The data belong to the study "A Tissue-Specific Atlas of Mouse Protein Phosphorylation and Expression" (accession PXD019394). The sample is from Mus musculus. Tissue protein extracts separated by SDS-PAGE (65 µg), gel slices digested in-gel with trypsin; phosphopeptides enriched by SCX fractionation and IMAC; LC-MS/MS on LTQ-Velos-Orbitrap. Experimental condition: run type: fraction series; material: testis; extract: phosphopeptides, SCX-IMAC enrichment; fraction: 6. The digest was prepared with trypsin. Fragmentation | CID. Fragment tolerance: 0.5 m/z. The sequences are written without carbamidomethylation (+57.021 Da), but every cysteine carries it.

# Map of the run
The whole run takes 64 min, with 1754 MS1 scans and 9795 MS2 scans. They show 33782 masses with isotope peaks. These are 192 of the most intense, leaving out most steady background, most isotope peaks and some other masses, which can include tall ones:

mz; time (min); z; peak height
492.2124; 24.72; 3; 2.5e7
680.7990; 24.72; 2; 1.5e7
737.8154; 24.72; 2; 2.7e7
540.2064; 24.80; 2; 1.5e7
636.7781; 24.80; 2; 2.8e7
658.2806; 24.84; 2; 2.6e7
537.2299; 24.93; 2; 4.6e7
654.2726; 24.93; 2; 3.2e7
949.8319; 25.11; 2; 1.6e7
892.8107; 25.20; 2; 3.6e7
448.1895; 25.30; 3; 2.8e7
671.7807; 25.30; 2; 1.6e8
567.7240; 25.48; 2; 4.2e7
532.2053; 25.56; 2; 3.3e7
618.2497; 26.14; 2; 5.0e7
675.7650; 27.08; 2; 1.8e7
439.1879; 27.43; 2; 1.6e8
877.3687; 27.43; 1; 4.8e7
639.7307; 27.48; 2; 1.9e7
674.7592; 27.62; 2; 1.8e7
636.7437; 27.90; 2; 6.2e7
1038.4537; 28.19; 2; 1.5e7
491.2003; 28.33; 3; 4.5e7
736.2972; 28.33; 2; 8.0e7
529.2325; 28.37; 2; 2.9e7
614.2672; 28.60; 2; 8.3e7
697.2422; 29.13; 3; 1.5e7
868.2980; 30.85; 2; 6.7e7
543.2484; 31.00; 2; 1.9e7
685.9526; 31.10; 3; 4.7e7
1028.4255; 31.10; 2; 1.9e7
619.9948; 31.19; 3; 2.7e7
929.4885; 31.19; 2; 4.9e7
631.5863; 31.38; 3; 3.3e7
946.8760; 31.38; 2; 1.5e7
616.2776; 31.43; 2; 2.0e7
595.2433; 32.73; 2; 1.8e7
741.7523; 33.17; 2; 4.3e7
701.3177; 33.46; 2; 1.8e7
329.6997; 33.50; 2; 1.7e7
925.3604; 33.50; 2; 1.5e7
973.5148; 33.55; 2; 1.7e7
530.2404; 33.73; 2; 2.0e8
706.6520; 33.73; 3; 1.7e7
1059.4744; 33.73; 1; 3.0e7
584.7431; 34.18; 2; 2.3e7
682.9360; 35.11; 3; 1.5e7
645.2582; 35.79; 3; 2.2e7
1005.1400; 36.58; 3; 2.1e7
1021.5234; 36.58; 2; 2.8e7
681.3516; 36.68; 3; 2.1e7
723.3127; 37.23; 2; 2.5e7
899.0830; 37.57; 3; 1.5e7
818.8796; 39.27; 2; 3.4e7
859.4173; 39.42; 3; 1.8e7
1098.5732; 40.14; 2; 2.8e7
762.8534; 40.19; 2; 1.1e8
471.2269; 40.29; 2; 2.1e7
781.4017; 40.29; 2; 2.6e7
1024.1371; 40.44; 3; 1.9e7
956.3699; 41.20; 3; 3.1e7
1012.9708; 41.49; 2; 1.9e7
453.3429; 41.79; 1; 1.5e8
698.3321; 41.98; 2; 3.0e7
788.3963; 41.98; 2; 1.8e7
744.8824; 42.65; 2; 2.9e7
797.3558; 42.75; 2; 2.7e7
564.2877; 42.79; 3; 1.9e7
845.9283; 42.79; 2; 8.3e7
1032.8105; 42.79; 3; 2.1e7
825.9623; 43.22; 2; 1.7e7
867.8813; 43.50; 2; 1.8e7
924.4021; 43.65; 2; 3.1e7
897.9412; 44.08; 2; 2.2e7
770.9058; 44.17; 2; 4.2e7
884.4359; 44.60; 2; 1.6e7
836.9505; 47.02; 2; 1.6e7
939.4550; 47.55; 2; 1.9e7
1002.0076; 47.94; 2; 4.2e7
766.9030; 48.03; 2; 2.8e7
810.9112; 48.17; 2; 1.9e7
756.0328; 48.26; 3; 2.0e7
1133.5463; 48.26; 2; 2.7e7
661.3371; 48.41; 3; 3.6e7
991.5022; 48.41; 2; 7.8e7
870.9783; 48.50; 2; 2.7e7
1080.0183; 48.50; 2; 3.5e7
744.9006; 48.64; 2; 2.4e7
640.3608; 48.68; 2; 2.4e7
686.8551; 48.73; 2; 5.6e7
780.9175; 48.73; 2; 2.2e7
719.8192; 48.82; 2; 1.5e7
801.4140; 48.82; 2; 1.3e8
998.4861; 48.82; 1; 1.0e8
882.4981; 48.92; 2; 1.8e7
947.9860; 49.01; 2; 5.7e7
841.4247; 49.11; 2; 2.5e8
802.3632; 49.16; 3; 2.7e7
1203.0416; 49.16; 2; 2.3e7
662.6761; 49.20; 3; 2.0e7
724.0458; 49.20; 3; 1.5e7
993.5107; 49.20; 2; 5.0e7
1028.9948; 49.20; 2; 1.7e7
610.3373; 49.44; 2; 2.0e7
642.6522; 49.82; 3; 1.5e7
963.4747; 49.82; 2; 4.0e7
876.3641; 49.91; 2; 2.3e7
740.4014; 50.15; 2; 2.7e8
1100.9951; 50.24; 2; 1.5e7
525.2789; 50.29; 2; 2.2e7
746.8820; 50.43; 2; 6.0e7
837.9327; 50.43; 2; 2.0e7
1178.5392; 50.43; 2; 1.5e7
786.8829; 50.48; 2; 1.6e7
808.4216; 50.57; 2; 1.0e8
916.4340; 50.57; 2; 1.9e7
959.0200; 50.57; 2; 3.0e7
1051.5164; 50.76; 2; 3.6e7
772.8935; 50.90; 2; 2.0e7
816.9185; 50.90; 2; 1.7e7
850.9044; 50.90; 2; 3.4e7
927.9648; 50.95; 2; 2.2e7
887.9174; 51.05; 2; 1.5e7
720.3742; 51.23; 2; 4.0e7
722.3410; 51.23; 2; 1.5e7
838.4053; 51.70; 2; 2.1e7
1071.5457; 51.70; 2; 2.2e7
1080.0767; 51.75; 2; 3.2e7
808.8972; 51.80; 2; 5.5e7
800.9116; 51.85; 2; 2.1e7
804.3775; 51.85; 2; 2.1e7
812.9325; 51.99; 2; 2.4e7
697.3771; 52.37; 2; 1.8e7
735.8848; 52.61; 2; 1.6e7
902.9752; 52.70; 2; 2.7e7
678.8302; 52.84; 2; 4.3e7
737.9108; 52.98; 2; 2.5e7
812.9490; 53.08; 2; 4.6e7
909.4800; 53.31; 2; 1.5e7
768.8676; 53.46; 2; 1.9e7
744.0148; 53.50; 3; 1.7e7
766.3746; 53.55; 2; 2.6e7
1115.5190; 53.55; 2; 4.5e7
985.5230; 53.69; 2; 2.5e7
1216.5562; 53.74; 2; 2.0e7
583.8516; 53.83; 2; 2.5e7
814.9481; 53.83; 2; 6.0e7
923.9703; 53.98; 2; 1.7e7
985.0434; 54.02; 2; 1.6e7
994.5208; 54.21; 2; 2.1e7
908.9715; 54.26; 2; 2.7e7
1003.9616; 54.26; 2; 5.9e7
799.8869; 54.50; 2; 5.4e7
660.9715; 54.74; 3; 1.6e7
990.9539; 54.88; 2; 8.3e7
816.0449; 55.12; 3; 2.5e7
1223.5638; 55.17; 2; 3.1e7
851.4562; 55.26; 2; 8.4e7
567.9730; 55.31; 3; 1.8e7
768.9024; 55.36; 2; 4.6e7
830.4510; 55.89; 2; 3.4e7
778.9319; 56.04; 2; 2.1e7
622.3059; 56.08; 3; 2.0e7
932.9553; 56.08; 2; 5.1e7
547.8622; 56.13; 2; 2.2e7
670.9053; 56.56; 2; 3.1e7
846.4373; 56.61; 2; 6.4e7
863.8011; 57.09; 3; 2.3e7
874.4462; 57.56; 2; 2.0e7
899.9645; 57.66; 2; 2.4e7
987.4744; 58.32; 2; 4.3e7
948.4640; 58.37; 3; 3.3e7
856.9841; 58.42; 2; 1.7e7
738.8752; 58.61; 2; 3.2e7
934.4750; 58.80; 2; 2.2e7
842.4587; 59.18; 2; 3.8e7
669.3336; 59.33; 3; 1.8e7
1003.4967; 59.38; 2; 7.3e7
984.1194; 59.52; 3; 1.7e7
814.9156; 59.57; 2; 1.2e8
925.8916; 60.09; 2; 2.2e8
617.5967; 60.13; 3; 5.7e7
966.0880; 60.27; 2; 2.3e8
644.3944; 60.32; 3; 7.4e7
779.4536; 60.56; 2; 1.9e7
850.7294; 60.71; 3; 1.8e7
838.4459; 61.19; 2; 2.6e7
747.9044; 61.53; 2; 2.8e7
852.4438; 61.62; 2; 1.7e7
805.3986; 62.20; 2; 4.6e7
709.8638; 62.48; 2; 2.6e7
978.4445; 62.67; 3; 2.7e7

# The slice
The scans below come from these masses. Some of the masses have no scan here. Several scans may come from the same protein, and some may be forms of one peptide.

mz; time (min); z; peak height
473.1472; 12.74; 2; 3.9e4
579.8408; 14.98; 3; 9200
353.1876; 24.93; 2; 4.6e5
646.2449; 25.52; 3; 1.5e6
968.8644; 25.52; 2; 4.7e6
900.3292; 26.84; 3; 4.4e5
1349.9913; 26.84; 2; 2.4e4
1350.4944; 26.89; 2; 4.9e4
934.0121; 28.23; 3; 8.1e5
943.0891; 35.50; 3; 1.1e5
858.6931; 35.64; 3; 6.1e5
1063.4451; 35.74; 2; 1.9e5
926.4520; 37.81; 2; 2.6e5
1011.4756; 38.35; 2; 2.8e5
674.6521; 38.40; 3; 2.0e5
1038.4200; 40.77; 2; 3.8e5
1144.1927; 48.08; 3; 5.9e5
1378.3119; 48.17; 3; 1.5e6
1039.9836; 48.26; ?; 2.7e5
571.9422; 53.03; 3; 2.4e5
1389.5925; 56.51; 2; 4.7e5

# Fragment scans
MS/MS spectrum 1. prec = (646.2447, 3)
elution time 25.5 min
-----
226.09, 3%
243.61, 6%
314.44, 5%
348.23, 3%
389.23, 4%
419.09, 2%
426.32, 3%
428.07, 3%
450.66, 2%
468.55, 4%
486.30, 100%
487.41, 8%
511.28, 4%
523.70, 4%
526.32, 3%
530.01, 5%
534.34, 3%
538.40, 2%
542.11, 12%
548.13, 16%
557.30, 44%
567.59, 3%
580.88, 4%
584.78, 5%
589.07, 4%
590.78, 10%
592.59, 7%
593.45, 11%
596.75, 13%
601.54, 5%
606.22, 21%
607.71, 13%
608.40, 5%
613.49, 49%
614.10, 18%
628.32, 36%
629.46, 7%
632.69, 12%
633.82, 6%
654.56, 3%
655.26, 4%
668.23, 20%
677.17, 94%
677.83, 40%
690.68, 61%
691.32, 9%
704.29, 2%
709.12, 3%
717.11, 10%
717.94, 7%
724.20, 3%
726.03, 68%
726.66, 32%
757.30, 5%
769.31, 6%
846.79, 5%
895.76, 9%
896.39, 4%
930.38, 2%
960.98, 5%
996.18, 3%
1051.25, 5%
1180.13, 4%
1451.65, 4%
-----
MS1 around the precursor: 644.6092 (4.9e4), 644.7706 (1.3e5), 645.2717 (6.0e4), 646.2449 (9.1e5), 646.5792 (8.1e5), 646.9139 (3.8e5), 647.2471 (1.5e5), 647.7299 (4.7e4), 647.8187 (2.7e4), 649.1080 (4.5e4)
Explained peaks:
y4++: 243.61
y3: 389.23
y4: 486.30
y4 isotope: 487.41
b9++: 526.32
b10-H3PO4++: 542.11
y5: 557.30
b10++: 590.78
b11-H3PO4++: 606.22
precursor-H3PO4+++: 613.49
y6: 628.32
y6 isotope: 629.46
b11++: 655.26
b13-H3PO4++: 677.17
b12++: 690.68
b13-H2O++: 717.11
b13++: 726.66
y7: 757.30
b7: 769.31
b16-H3PO4++: 846.79
b16++: 895.76
b9: 1051.25
Sequence: SKGDS[+79.9663]DVS[+79.9663]DEEAAPQNK
Assignment confidence: about even, 55%
Alternative assignments: S[+79.9663]KGDSDVS[+79.9663]DEEAAPQNK (about even, 40%)
These differ only in where the modification sits.

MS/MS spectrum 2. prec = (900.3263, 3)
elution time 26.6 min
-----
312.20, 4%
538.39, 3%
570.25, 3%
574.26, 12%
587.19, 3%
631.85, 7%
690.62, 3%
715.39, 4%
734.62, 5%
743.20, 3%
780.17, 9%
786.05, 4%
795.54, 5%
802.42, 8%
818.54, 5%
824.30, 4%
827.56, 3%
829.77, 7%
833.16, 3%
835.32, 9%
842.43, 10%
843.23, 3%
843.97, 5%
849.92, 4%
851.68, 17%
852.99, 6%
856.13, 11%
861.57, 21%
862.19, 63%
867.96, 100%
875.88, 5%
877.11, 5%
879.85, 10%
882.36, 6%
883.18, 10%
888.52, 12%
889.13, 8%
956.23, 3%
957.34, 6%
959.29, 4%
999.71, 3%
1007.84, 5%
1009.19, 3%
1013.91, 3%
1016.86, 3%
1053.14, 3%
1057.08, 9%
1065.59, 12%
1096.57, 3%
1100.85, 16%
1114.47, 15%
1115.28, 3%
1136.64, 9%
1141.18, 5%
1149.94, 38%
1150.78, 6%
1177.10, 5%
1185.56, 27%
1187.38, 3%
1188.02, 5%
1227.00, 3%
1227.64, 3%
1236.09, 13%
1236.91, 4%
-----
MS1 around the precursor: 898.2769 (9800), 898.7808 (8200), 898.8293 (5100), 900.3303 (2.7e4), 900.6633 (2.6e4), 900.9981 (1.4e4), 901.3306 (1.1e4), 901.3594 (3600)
Explained peaks:
b3-H2O: 312.20
b6-NH3: 570.25
y12++: 574.26
b6: 587.19
y13++: 631.85
y14++: 715.39
y15++: 780.17
y16-H3PO4++: 795.54
y16-H2O++: 835.32
y17-H3PO4++: 852.99
y24+++: 862.19
precursor-H3PO4+++: 867.96
b17-H3PO4++: 956.23
y19-H3PO4++: 1007.84
y19++: 1057.08
y20-H3PO4++: 1065.59
y21-H3PO4++: 1100.85
y20++: 1114.47
y21++: 1149.94
y22++: 1185.56
y23++: 1236.09
Sequence: NNTAADT[+79.9663]EDEES[+79.9663]DGEDRGGGTSGVR
Assignment confidence: almost certain, 98%

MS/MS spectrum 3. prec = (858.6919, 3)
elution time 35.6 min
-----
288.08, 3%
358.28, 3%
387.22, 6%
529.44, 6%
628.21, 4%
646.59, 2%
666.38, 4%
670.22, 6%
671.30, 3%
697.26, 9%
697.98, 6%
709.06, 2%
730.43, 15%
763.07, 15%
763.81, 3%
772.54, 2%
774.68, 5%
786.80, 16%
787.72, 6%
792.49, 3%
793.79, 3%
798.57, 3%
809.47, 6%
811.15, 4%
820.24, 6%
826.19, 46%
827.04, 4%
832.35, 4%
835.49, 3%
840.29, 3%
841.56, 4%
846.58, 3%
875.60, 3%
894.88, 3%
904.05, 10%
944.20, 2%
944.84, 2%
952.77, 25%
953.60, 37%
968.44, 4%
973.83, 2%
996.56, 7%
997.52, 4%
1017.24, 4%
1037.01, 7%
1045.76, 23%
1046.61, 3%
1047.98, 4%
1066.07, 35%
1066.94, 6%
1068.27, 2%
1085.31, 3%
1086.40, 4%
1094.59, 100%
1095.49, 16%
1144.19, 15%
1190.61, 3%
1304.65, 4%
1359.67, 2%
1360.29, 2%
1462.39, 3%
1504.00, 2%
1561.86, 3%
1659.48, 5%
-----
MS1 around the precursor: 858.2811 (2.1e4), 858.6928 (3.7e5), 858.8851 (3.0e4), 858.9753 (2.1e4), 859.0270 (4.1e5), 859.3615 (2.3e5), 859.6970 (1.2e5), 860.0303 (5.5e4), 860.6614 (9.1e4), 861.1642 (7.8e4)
Explained peaks:
b3: 288.08
b4: 387.22
y4: 529.44
b7: 670.22
b14++: 697.26
y20+++ or y21-H3PO4+++: 730.43
y21+++: 763.07
y22+++: 786.80
y7: 798.57
precursor-H3PO4+++: 826.19
y14++: 832.35
y17-H3PO4++: 904.05
y17++: 952.77
y18-H3PO4++: 968.44
b19++: 973.83
y20-H3PO4++: 1045.76
y19++: 1066.07
y20++: 1094.59
y21++: 1144.19
Sequence: SEAVGPEPGSS[+79.9663]GEETS[+79.9663]DAVVPEKR
Assignment confidence: less likely, 25%
Alternative assignments: SEAVGPEPGS[+79.9663]S[+79.9663]GEETSDAVVPEKR (less likely, 20%); SEAVGPEPGSS[+79.9663]GEET[+79.9663]SDAVVPEKR (less likely, 15%); SEAVGPEPGS[+79.9663]SGEETS[+79.9663]DAVVPEKR (less likely, 15%)
These differ only in where the modification sits.

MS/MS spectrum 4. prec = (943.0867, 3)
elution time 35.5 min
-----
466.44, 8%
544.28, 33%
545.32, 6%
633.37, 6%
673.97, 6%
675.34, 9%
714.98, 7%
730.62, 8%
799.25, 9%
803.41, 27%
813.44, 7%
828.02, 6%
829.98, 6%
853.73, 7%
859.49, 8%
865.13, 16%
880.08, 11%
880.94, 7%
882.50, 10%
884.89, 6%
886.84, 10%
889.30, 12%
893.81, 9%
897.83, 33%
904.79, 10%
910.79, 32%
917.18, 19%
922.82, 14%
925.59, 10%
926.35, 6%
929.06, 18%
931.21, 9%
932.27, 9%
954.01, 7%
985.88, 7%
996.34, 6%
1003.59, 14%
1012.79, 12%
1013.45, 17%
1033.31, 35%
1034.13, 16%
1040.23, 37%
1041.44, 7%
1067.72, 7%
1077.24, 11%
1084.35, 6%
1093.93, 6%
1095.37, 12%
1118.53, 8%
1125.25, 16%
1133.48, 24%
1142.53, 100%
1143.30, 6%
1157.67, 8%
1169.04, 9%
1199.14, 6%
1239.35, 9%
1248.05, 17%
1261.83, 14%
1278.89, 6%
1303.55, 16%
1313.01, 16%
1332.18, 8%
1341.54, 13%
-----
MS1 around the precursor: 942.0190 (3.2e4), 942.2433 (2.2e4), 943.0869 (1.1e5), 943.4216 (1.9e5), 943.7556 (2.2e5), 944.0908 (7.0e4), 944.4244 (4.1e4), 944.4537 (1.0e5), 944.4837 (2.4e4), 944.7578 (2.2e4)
Explained peaks:
y6: 544.28
y6 isotope: 545.32
y7: 675.34
y15-H2O++: 714.98
b16-H3PO4++: 799.25
y9: 803.41
b17++: 897.83
precursor-H3PO4+++: 910.79
a9: 996.34
b19++: 1012.79
y11: 1033.31
y11 isotope: 1034.13
b21++: 1077.24
b22-H3PO4++: 1093.93
b10: 1095.37
b22-H2O++: 1133.48
b22++: 1142.53
b26-H2O++: 1303.55
b26++: 1313.01
b27-H2O++: 1332.18
b27++: 1341.54
Sequence: SEGTT[+79.9663]PEKNAASQQDAVTEGAMPAATGK
Assignment confidence: about even, 45%
Alternative assignments: S[+79.9663]EGTTPEKNAASQQDAVTEGAMPAATGK (less likely, 25%); SEGT[+79.9663]TPEKNAASQQDAVTEGAMPAATGK (less likely, 15%); SEGTTPEKNAAS[+79.9663]QQDAVTEGAMPAATGK (less likely, 5%)
These differ only in where the modification sits.

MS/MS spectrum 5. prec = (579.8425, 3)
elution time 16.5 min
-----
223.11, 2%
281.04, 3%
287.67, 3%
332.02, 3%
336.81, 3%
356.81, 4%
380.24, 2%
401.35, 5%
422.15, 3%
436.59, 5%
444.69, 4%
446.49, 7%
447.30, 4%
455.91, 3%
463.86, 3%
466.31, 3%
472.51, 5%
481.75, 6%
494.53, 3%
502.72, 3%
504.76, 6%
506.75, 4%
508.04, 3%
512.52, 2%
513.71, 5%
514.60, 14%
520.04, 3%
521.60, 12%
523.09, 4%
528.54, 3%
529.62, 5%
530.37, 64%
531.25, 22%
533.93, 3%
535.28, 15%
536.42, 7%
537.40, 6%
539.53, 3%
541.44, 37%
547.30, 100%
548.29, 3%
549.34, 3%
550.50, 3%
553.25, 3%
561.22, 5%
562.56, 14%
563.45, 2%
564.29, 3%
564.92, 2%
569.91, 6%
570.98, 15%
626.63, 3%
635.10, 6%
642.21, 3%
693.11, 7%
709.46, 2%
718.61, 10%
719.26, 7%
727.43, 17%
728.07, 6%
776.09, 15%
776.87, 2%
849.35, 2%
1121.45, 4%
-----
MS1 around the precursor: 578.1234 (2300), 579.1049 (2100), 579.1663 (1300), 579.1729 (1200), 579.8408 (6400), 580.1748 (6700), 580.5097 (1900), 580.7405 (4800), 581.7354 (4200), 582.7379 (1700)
Explained peaks: none
Sequence: no confident match

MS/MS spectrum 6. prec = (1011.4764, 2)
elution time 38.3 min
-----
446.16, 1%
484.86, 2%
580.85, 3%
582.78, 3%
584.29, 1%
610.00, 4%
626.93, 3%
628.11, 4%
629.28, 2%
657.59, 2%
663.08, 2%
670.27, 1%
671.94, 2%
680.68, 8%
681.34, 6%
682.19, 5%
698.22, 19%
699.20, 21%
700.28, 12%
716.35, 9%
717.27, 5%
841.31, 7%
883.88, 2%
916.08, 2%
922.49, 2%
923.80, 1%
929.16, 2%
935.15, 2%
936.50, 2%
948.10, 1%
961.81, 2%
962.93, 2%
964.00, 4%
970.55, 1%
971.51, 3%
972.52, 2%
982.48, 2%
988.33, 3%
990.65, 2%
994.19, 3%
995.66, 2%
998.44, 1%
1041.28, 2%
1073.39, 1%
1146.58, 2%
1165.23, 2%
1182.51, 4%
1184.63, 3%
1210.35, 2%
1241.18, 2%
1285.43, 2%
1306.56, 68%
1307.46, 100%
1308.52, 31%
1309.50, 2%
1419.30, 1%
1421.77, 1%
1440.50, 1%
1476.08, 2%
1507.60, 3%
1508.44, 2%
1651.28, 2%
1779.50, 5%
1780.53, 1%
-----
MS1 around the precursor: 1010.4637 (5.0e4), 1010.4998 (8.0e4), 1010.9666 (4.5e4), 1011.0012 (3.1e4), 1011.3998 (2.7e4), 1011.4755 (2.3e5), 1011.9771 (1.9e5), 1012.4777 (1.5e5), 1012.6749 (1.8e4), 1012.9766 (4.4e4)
Explained peaks:
y5: 584.29
b8-H2O: 698.22
b8-NH3: 699.20
b8-NH3 isotope: 700.28
b8: 716.35
b8 isotope: 717.27
y7: 841.31
y12: 1306.56
a16: 1507.60
Sequence: AANGMASLPPAAEPCPDQPK
Assignment confidence: highly likely, 90%

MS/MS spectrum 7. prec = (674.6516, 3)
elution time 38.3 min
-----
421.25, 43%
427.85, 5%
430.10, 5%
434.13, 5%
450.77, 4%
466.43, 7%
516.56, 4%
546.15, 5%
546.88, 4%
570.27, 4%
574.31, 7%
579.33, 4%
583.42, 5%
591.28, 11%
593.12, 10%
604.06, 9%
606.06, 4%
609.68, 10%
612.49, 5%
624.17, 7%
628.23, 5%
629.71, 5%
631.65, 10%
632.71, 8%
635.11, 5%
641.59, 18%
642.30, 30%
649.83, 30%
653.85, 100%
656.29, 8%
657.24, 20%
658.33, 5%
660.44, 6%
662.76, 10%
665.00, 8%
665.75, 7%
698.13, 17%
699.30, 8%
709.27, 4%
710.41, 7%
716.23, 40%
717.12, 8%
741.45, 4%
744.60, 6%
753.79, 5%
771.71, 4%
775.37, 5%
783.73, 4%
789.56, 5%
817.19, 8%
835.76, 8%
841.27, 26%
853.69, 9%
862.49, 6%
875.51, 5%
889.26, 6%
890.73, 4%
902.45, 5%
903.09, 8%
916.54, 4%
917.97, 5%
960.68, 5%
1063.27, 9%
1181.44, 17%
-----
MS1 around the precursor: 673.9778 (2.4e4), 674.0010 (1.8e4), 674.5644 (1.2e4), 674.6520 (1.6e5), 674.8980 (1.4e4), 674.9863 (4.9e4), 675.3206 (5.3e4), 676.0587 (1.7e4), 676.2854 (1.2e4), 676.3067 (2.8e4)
Explained peaks:
y7++: 421.25
b13++: 591.28
y12++: 653.85
b8-H2O: 698.13
y13++: 710.41
b8: 716.23
b8 isotope: 717.12
y14++: 753.79
y7: 841.27
b13: 1181.44
Sequence: AANGMASLPPAAEPCPDQPK
Assignment confidence: highly likely, 90%

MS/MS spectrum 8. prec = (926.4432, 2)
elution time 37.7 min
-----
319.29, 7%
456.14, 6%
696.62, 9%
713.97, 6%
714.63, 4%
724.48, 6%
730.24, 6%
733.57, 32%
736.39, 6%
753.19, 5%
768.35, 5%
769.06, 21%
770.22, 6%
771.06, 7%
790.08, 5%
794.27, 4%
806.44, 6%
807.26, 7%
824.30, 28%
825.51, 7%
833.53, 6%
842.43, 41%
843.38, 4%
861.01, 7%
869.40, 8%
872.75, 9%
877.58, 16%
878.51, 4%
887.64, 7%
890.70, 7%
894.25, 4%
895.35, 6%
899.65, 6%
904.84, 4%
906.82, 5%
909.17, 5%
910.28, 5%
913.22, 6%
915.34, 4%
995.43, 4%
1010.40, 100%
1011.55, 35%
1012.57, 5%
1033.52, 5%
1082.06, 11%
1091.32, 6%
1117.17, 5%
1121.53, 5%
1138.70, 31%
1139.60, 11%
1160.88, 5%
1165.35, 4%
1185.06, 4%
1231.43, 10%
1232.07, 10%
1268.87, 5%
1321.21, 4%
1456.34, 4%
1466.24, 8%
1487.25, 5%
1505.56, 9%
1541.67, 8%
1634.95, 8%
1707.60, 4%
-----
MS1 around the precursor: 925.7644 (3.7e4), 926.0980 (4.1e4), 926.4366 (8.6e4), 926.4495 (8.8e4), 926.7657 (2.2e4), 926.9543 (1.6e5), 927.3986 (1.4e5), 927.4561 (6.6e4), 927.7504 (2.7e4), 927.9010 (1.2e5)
Explained peaks:
a5: 456.14
y15++: 733.57
y16++: 769.06
b9-H2O: 824.30
y17++: 833.53
b9: 842.43
b9 isotope: 843.38
y10: 1010.40
y10 isotope: 1011.55
y12: 1138.70
y12 isotope: 1139.60
b16: 1505.56
b17: 1634.95
Sequence: GEEAPTEGAPPEGALVEAK
Assignment confidence: highly likely, 90%

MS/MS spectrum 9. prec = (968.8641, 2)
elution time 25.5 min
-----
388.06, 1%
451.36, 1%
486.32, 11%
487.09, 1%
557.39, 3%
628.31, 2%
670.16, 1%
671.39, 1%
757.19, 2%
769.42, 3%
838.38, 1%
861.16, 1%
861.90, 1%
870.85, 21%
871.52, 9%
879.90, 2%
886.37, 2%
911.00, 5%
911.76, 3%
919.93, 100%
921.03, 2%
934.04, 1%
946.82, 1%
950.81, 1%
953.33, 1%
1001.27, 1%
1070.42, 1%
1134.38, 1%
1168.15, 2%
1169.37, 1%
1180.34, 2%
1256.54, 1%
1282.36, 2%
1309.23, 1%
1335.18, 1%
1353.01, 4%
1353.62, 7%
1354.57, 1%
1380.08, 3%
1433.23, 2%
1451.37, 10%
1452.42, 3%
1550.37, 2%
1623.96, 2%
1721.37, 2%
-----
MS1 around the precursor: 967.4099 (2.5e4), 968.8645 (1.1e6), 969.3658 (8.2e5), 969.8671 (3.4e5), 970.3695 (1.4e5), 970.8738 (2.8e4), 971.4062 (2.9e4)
Explained peaks:
y4: 486.32
y5: 557.39
y6: 628.31
b7-H3PO4: 671.39
y7: 757.19
b7: 769.42
b8-H3PO4: 838.38
y8: 886.37
precursor-H3PO4++: 919.93
b9-H3PO4: 953.33
y10-H3PO4: 1070.42
b10: 1180.34
b12-H3PO4: 1282.36
b13-H3PO4: 1353.62
b13-H3PO4 isotope: 1354.57
b13-H2O: 1433.23
b13: 1451.37
b13 isotope: 1452.42
Sequence: SKGDS[+79.9663]DVS[+79.9663]DEEAAPQNK
Assignment confidence: highly likely, 90%
Alternative assignments: S[+79.9663]KGDSDVS[+79.9663]DEEAAPQNK (less likely, 5%)
These differ only in where the modification sits.

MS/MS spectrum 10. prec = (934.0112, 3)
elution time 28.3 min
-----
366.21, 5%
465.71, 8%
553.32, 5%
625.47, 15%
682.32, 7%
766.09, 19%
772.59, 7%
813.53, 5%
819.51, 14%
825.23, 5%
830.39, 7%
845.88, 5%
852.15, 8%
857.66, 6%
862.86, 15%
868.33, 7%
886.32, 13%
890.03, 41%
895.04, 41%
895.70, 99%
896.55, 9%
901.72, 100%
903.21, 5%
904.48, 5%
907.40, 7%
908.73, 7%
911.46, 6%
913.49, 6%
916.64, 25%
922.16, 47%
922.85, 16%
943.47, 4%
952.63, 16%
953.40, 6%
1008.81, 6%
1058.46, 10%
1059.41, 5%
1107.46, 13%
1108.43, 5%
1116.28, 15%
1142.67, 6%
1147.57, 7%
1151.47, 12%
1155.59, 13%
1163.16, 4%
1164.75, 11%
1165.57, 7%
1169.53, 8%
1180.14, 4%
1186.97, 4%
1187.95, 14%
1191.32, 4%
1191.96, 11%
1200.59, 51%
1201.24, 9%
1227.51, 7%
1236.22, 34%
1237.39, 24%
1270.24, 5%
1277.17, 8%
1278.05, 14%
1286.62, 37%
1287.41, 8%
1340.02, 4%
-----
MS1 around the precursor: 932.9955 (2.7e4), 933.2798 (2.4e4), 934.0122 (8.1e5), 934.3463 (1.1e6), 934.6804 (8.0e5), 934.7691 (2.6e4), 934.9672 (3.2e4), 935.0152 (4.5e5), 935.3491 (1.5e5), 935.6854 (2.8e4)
Explained peaks:
y6-H2O: 682.32
y15++: 766.09
y17-H3PO4++: 845.88
y17-NH3++ or y17-H2O++: 886.32
y17++: 895.04
precursor-H3PO4+++: 901.72
b17-H3PO4++: 916.64
y18++: 952.63
y20-H3PO4++: 1058.46
y20++: 1107.46
y21-H3PO4++: 1116.28
y11: 1142.67
y22-H3PO4++: 1151.47
b23-H3PO4++ or y21++: 1164.75
y23-H3PO4++: 1186.97
y22++: 1200.59
y23++: 1236.22
b11: 1270.24
y24++: 1286.62
Sequence: NNTAADT[+79.9663]EDEESDGEDRGGGTS[+79.9663]GSLR
Assignment confidence: less likely, 35%
Alternative assignments: NNTAADT[+79.9663]EDEESDGEDRGGGTSGS[+79.9663]LR (less likely, 30%); NNTAADT[+79.9663]EDEESDGEDRGGGT[+79.9663]SGSLR (less likely, 15%); NNTAADT[+79.9663]EDEES[+79.9663]DGEDRGGGTSGSLR (less likely, 10%)
These differ only in where the modification sits.

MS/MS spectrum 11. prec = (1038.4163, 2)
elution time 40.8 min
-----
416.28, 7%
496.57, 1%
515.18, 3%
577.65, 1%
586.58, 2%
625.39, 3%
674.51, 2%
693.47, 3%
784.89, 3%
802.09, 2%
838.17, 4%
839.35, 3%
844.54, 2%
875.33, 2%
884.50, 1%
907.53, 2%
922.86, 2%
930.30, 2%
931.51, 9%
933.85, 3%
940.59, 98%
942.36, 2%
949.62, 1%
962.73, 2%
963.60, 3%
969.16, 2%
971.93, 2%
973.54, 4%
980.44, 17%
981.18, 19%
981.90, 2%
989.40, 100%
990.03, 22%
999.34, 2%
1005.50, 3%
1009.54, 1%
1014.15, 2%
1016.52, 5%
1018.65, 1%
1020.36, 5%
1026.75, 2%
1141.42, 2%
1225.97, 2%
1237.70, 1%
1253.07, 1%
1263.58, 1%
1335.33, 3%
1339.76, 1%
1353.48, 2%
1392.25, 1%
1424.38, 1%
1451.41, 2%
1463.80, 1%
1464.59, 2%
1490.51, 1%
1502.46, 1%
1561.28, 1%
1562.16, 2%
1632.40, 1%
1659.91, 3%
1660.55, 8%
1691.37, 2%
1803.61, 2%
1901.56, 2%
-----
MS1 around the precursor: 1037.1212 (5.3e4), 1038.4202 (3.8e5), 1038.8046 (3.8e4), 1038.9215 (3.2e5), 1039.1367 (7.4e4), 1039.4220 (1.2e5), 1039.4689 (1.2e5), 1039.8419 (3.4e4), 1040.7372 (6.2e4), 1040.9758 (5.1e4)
Explained peaks:
y3: 416.28
y4: 515.18
y5: 586.58
b5: 625.39
y7: 844.54
y8: 973.54
precursor-H3PO4++: 989.40
b8-NH3: 999.34
b9-H3PO4: 1005.50
b8: 1016.52
b11-H3PO4: 1263.58
b12: 1490.51
b14: 1660.55
b16-H3PO4: 1803.61
b16: 1901.56
Sequence: [-17.0265]-QVREES[+79.9663]GS[+79.9663]SEEEAVLQR
Assignment confidence: about even, 45%
Alternative assignments: [-17.0265]-QVREES[+79.9663]GSS[+79.9663]EEEAVLQR (less likely, 30%); [-17.0265]-QVREESGS[+79.9663]S[+79.9663]EEEAVLQR (less likely, 20%)
These differ only in where the modification sits.

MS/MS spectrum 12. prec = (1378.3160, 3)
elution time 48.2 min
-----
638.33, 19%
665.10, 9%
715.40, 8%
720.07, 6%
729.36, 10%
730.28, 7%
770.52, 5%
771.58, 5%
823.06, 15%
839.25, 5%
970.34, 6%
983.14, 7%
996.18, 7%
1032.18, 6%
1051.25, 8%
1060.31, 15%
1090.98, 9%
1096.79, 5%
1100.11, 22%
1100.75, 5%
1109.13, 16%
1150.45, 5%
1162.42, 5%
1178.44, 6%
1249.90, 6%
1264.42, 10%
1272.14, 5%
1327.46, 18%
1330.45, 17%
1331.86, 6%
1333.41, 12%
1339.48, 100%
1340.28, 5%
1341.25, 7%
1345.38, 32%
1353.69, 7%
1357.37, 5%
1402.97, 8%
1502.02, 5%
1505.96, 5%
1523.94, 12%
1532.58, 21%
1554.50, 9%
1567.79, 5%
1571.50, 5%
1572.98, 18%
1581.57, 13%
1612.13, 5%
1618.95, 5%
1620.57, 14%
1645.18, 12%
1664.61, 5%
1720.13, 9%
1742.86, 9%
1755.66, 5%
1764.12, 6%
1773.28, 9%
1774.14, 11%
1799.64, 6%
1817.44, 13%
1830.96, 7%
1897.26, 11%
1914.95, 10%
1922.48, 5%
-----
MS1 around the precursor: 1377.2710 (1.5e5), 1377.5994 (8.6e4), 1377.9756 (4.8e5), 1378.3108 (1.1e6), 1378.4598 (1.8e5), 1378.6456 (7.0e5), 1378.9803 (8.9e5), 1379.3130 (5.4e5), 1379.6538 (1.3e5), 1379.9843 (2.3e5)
Explained peaks:
y11++: 638.33
b8: 729.36
y14++: 823.06
b10: 970.34
y18-H3PO4++: 983.14
y18++: 1032.18
y20-H3PO4++ or y19++: 1060.31
y20-H2O++: 1100.11
y20++: 1109.13
y23++: 1330.45
precursor-H3PO4+++: 1345.38
y27-H2O++: 1572.98
y27++: 1581.57
b32++: 1720.13
y31++: 1773.28
y32++: 1830.96
b18-H3PO4: 1914.95
Sequence: TVAISDAAQLPQDYCTT[+79.9663]PGGTLFSTT[+79.9663]PGGTRIIYDRK picked at isotope +1
Assignment confidence: about even, 40%
Alternative assignments: TVAISDAAQLPQDYCTT[+79.9663]PGGTLFS[+79.9663]TTPGGTRIIYDRK picked at isotope +1 (less likely, 15%); TVAISDAAQLPQDYCTT[+79.9663]PGGTLFST[+79.9663]TPGGTRIIYDRK picked at isotope +1 (less likely, 10%)
These differ only in where the modification sits.

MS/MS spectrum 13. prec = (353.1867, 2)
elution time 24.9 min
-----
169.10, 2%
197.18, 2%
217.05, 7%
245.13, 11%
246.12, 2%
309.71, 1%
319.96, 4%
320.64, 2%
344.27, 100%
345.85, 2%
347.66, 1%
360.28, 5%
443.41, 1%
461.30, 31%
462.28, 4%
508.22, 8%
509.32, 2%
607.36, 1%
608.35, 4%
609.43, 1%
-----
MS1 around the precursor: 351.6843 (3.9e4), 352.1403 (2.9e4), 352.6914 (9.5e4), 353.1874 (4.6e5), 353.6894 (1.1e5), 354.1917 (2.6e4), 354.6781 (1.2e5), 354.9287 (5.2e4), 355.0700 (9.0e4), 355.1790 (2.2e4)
Explained peaks:
a2: 217.05
b2: 245.13
precursor-H2O++: 344.27
y4: 360.28
y5: 461.30
y5 isotope: 462.28
y6: 608.35
y6 isotope: 609.43
Sequence: PFTGAGR
Assignment confidence: highly likely, 95%

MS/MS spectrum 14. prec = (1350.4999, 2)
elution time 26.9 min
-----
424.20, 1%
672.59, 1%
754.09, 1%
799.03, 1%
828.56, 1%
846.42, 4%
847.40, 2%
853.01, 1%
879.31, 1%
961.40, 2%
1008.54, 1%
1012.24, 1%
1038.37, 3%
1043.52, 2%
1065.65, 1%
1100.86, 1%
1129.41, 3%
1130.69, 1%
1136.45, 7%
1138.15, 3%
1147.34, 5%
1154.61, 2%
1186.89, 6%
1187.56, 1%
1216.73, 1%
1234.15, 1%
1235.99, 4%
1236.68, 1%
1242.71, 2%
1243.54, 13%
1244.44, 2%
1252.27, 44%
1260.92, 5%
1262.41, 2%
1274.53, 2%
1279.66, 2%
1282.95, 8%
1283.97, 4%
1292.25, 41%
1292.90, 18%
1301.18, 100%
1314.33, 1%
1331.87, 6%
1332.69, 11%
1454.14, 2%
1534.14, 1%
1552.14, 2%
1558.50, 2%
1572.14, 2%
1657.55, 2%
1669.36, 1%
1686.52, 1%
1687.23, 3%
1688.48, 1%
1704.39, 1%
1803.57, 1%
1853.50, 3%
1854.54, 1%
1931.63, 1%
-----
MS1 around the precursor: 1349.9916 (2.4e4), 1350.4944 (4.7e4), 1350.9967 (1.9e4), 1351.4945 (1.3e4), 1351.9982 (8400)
Explained peaks:
y9: 846.42
y9 isotope: 847.40
y12-H2O: 1129.41
y12: 1147.34
y23-H3PO4++: 1186.89
y23++: 1235.99
y24-H3PO4++: 1243.54
b11-H2O: 1252.27
y24++: 1292.90
precursor-H3PO4++: 1301.18
b13-H3PO4: 1454.14
b16: 1853.50
b16 isotope: 1854.54
Sequence: NNTAADT[+79.9663]EDEES[+79.9663]DGEDRGGGTSGVR picked at isotope +1
Assignment confidence: more likely than not, 80%
Alternative assignments: NNT[+79.9663]AADTEDEES[+79.9663]DGEDRGGGTSGVR picked at isotope +1 (less likely, 15%)
These differ only in where the modification sits.

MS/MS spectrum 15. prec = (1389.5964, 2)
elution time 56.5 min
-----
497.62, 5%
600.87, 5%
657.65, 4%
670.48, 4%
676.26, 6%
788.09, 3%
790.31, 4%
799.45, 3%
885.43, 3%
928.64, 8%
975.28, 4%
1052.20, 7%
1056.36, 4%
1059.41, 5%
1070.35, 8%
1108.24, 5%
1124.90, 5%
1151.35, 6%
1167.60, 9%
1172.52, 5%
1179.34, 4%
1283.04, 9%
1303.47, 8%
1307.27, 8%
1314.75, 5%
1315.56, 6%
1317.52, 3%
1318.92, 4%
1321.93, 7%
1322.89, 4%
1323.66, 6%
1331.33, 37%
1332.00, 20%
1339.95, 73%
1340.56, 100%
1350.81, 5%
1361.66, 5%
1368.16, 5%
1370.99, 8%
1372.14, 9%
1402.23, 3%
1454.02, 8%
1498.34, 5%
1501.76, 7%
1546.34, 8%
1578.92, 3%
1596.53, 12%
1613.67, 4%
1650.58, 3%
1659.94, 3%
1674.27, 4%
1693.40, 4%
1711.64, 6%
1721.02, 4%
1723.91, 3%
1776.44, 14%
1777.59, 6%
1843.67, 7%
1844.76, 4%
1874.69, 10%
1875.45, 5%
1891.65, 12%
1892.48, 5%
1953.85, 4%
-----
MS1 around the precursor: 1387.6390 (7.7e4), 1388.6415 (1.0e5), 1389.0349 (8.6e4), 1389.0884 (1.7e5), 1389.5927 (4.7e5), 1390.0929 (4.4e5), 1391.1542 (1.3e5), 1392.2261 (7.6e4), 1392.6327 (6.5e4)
Explained peaks:
y6: 670.48
b8-H2O: 885.43
y9: 1056.36
y10-H2O: 1167.60
y20-H3PO4++: 1172.52
y22-H3PO4++: 1283.04
b22-H2O++: 1307.27
y11: 1314.75
y22++: 1331.33
precursor-H3PO4++: 1340.56
y13: 1596.53
y14-H3PO4: 1613.67
y14: 1711.64
y15-H3PO4: 1776.44
y15-H3PO4 isotope: 1777.59
y15: 1874.69
y16-H3PO4: 1891.65
y16-H3PO4 isotope: 1892.48
Sequence: DGYLLLLDYDS[+79.9663]DEEEEQAHSEVK picked at isotope +1
Assignment confidence: highly likely, 95%

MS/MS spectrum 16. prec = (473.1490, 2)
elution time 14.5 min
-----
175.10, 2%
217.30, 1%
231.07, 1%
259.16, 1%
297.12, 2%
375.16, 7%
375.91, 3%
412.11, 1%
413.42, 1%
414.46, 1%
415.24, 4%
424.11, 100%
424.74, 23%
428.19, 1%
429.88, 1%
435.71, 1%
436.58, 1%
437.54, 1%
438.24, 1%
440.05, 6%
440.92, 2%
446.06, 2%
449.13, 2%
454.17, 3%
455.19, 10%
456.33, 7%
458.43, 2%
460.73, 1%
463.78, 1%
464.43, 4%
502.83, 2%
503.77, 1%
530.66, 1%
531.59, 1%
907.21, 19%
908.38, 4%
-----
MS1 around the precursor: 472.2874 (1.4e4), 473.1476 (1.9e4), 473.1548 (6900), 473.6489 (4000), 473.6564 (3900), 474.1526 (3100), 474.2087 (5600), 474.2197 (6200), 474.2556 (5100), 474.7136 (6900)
Explained peaks: none
Sequence: unknown

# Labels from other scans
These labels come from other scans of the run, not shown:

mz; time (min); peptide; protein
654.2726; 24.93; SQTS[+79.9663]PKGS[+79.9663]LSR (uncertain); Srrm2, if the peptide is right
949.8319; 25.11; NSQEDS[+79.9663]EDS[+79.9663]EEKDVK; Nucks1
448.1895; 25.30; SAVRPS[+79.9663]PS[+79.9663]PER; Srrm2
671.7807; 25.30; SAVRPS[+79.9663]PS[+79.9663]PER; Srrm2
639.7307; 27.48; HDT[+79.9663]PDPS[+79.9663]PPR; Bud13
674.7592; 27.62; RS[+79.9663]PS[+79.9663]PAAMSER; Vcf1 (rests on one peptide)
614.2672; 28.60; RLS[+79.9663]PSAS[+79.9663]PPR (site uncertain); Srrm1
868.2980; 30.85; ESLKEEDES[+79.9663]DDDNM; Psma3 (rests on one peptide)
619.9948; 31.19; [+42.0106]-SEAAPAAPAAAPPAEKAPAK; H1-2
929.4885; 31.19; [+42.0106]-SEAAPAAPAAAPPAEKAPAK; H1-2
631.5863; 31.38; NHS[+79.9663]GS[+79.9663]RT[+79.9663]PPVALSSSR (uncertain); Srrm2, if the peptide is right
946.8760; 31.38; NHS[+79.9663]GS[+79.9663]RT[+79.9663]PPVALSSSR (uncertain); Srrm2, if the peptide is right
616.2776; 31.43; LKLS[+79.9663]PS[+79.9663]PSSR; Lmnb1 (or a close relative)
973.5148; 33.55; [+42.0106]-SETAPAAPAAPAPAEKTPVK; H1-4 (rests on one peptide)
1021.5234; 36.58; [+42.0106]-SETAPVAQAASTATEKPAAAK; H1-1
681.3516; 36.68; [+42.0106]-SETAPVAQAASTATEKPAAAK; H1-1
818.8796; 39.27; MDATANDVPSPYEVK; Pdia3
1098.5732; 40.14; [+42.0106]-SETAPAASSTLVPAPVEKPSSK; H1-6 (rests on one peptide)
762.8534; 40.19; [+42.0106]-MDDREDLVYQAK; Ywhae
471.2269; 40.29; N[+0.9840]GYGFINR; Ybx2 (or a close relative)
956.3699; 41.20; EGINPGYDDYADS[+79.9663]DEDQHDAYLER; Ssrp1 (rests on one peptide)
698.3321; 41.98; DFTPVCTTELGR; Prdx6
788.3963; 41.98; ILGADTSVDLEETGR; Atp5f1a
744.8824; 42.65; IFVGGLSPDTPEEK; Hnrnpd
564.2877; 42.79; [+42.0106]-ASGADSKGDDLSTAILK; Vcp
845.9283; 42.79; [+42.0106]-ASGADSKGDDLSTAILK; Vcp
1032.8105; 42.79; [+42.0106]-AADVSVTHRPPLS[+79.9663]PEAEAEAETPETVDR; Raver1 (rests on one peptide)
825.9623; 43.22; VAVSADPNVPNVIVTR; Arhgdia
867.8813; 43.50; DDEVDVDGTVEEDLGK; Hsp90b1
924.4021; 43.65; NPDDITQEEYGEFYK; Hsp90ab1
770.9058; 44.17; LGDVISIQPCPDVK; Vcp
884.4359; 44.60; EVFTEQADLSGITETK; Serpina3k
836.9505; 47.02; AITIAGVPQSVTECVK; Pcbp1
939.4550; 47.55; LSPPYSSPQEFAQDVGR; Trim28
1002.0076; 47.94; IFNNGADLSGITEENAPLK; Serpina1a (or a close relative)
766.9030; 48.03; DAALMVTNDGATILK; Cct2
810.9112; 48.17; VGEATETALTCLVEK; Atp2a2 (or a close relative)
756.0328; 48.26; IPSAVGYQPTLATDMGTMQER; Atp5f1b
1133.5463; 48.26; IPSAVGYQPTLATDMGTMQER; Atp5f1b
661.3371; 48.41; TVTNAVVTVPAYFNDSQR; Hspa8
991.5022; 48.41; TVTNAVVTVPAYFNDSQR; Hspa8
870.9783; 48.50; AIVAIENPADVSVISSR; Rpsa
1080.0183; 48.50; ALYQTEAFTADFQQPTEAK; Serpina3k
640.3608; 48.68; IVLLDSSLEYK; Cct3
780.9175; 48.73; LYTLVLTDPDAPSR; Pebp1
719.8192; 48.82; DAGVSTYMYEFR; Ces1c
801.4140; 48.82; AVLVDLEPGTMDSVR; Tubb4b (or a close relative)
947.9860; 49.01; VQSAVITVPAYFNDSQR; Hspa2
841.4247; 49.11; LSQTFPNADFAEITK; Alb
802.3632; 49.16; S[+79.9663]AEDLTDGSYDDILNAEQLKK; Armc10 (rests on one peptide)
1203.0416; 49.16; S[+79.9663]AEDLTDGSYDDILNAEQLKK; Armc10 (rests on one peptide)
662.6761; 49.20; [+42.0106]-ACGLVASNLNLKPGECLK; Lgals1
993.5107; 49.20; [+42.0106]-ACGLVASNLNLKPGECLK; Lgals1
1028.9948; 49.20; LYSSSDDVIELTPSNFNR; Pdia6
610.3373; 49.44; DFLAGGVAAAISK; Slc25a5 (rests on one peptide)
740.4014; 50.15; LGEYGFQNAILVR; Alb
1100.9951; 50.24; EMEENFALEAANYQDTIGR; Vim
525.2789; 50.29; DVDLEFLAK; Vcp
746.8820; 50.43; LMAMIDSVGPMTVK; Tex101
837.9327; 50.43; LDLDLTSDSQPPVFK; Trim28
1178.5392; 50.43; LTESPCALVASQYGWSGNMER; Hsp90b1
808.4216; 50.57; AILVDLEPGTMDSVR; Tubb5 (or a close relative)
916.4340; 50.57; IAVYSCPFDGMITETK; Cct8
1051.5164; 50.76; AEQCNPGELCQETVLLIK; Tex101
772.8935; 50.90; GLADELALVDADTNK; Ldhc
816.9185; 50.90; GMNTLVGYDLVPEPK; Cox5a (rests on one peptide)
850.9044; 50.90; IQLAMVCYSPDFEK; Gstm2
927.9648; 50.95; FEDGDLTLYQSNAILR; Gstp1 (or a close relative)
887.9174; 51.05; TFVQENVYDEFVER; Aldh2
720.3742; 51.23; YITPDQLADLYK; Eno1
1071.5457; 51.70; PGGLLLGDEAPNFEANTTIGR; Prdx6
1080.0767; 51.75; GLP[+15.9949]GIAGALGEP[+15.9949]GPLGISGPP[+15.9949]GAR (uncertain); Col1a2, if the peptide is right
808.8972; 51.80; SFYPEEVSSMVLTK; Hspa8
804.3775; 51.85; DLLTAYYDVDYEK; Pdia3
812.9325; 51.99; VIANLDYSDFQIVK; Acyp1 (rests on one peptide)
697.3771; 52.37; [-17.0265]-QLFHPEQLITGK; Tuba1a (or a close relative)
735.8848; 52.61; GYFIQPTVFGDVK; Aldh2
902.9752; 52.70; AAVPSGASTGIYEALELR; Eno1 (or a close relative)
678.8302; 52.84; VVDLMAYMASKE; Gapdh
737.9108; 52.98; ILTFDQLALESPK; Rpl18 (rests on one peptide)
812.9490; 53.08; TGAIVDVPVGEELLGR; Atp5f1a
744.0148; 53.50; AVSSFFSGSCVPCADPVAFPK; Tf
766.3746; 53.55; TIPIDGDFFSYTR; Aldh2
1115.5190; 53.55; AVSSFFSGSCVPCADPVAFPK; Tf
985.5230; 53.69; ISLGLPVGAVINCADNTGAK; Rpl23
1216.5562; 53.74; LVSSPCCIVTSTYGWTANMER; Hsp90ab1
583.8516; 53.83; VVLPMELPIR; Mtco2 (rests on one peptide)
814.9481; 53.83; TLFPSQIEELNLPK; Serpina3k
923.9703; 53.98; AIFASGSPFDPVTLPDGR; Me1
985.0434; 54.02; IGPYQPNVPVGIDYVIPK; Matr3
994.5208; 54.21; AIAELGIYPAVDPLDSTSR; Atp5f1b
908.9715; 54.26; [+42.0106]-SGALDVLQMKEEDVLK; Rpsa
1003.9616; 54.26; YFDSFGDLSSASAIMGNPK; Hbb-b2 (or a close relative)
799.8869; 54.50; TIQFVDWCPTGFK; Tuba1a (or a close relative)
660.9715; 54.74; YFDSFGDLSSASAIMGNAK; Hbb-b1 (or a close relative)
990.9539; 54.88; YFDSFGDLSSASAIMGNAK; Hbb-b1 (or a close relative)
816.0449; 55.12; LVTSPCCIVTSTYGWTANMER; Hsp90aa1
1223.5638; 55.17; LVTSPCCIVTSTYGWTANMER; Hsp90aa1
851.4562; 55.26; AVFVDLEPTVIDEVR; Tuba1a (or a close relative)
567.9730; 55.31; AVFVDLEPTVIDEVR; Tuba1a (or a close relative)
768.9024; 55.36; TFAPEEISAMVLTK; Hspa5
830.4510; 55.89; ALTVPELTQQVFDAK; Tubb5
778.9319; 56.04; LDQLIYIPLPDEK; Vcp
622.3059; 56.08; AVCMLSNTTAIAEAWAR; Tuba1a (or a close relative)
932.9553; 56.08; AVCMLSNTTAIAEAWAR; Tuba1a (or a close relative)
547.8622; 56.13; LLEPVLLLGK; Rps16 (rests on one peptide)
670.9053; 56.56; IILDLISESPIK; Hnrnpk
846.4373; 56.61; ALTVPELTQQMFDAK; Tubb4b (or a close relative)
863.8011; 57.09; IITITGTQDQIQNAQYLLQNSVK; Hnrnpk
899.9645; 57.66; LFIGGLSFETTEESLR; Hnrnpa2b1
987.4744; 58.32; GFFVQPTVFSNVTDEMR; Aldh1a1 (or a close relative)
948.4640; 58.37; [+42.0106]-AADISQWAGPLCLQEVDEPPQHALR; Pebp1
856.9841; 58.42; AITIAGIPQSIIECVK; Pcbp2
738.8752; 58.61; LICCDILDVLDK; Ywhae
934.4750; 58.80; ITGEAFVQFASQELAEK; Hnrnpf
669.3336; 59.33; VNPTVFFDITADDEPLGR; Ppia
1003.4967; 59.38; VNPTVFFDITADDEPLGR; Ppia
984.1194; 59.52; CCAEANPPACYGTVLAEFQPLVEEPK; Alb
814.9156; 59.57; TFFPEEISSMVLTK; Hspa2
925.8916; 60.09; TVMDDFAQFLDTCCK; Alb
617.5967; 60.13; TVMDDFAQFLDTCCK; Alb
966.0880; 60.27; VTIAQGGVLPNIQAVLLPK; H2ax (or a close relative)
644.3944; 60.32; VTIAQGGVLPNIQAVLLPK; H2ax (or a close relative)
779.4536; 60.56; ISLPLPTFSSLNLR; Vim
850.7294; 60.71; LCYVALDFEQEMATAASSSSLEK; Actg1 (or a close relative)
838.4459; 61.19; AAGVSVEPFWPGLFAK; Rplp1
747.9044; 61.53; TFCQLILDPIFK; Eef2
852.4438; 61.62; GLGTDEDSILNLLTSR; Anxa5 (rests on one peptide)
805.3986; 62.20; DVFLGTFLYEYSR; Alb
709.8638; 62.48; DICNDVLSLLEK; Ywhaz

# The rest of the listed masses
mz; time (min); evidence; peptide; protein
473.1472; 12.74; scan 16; unknown; -
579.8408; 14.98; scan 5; unknown; -
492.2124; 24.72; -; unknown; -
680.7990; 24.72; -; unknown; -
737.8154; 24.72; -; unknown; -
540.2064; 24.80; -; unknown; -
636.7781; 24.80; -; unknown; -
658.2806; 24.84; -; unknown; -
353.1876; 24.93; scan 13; PFTGAGR; Plaa
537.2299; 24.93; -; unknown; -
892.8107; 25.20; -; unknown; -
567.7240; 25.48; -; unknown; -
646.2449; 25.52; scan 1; SKGDS[+79.9663]DVS[+79.9663]DEEAAPQNK (site uncertain); Zc3h13
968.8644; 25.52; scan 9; SKGDS[+79.9663]DVS[+79.9663]DEEAAPQNK (site uncertain); Zc3h13
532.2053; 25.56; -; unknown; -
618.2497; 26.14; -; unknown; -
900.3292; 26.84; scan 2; NNTAADT[+79.9663]EDEES[+79.9663]DGEDRGGGTSGVR; a variant or close relative of Nipbl
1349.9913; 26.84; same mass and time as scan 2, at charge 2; NNTAADT[+79.9663]EDEES[+79.9663]DGEDRGGGTSGVR; a variant or close relative of Nipbl
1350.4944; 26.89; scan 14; NNTAADT[+79.9663]EDEES[+79.9663]DGEDRGGGTSGVR picked at isotope +1 (site uncertain); a variant or close relative of Nipbl
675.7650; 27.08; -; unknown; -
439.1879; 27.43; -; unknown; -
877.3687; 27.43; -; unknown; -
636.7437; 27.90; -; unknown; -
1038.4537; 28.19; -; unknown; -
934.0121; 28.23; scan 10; NNTAADT[+79.9663]EDEESDGEDRGGGTS[+79.9663]GSLR (site uncertain); Nipbl
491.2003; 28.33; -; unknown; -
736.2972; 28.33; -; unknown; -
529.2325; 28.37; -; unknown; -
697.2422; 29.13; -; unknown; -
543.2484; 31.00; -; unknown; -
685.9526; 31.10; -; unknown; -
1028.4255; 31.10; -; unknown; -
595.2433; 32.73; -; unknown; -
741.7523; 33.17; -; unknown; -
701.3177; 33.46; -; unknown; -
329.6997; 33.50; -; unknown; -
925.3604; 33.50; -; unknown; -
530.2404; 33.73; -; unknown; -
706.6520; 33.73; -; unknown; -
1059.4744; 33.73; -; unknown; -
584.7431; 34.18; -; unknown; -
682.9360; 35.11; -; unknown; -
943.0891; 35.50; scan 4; SEGTT[+79.9663]PEKNAASQQDAVTEGAMPAATGK (site uncertain); Mybbp1a
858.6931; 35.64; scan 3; SEAVGPEPGSS[+79.9663]GEETS[+79.9663]DAVVPEKR (site uncertain); Fam13c
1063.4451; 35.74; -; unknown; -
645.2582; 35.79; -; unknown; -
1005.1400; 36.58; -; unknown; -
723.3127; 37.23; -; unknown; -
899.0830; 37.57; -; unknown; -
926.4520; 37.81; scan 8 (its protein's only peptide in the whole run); GEEAPTEGAPPEGALVEAK; Taf7l (rests on one peptide)
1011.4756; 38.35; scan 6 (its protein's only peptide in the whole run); AANGMASLPPAAEPCPDQPK; Pak1ip1 (rests on one peptide)
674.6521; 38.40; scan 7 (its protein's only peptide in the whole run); AANGMASLPPAAEPCPDQPK; Pak1ip1 (rests on one peptide)
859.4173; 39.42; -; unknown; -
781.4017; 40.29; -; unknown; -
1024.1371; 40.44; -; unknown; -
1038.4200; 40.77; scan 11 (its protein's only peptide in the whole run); [-17.0265]-QVREES[+79.9663]GS[+79.9663]SEEEAVLQR (site uncertain); Hirip3 (rests on one peptide)
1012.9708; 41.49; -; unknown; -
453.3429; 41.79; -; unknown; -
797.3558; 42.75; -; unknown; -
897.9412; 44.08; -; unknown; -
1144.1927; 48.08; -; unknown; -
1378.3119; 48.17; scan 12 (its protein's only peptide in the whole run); TVAISDAAQLPQDYCTT[+79.9663]PGGTLFSTT[+79.9663]PGGTRIIYDRK picked at isotope +1 (only a guess); Eif4ebp2, if the peptide is right (rests on one peptide)
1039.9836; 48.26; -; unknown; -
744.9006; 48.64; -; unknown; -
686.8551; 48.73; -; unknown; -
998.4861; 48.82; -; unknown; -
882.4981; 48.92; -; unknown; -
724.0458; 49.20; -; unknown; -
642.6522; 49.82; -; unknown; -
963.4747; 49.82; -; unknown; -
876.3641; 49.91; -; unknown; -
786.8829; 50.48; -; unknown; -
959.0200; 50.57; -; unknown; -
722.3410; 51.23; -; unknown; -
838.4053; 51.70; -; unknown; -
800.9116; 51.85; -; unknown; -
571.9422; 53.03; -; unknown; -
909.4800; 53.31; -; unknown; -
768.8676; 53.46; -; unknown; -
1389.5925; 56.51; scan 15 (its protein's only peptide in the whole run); DGYLLLLDYDS[+79.9663]DEEEEQAHSEVK picked at isotope +1; Predicted gene 10058 (Q62478) (rests on one peptide)
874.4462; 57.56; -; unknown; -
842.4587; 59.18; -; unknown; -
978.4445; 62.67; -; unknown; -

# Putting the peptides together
- Scans 2, 10 and 14: 2 peptides of Nipped-B-like protein (Nipbl, Q6KCD5) or of its close relatives.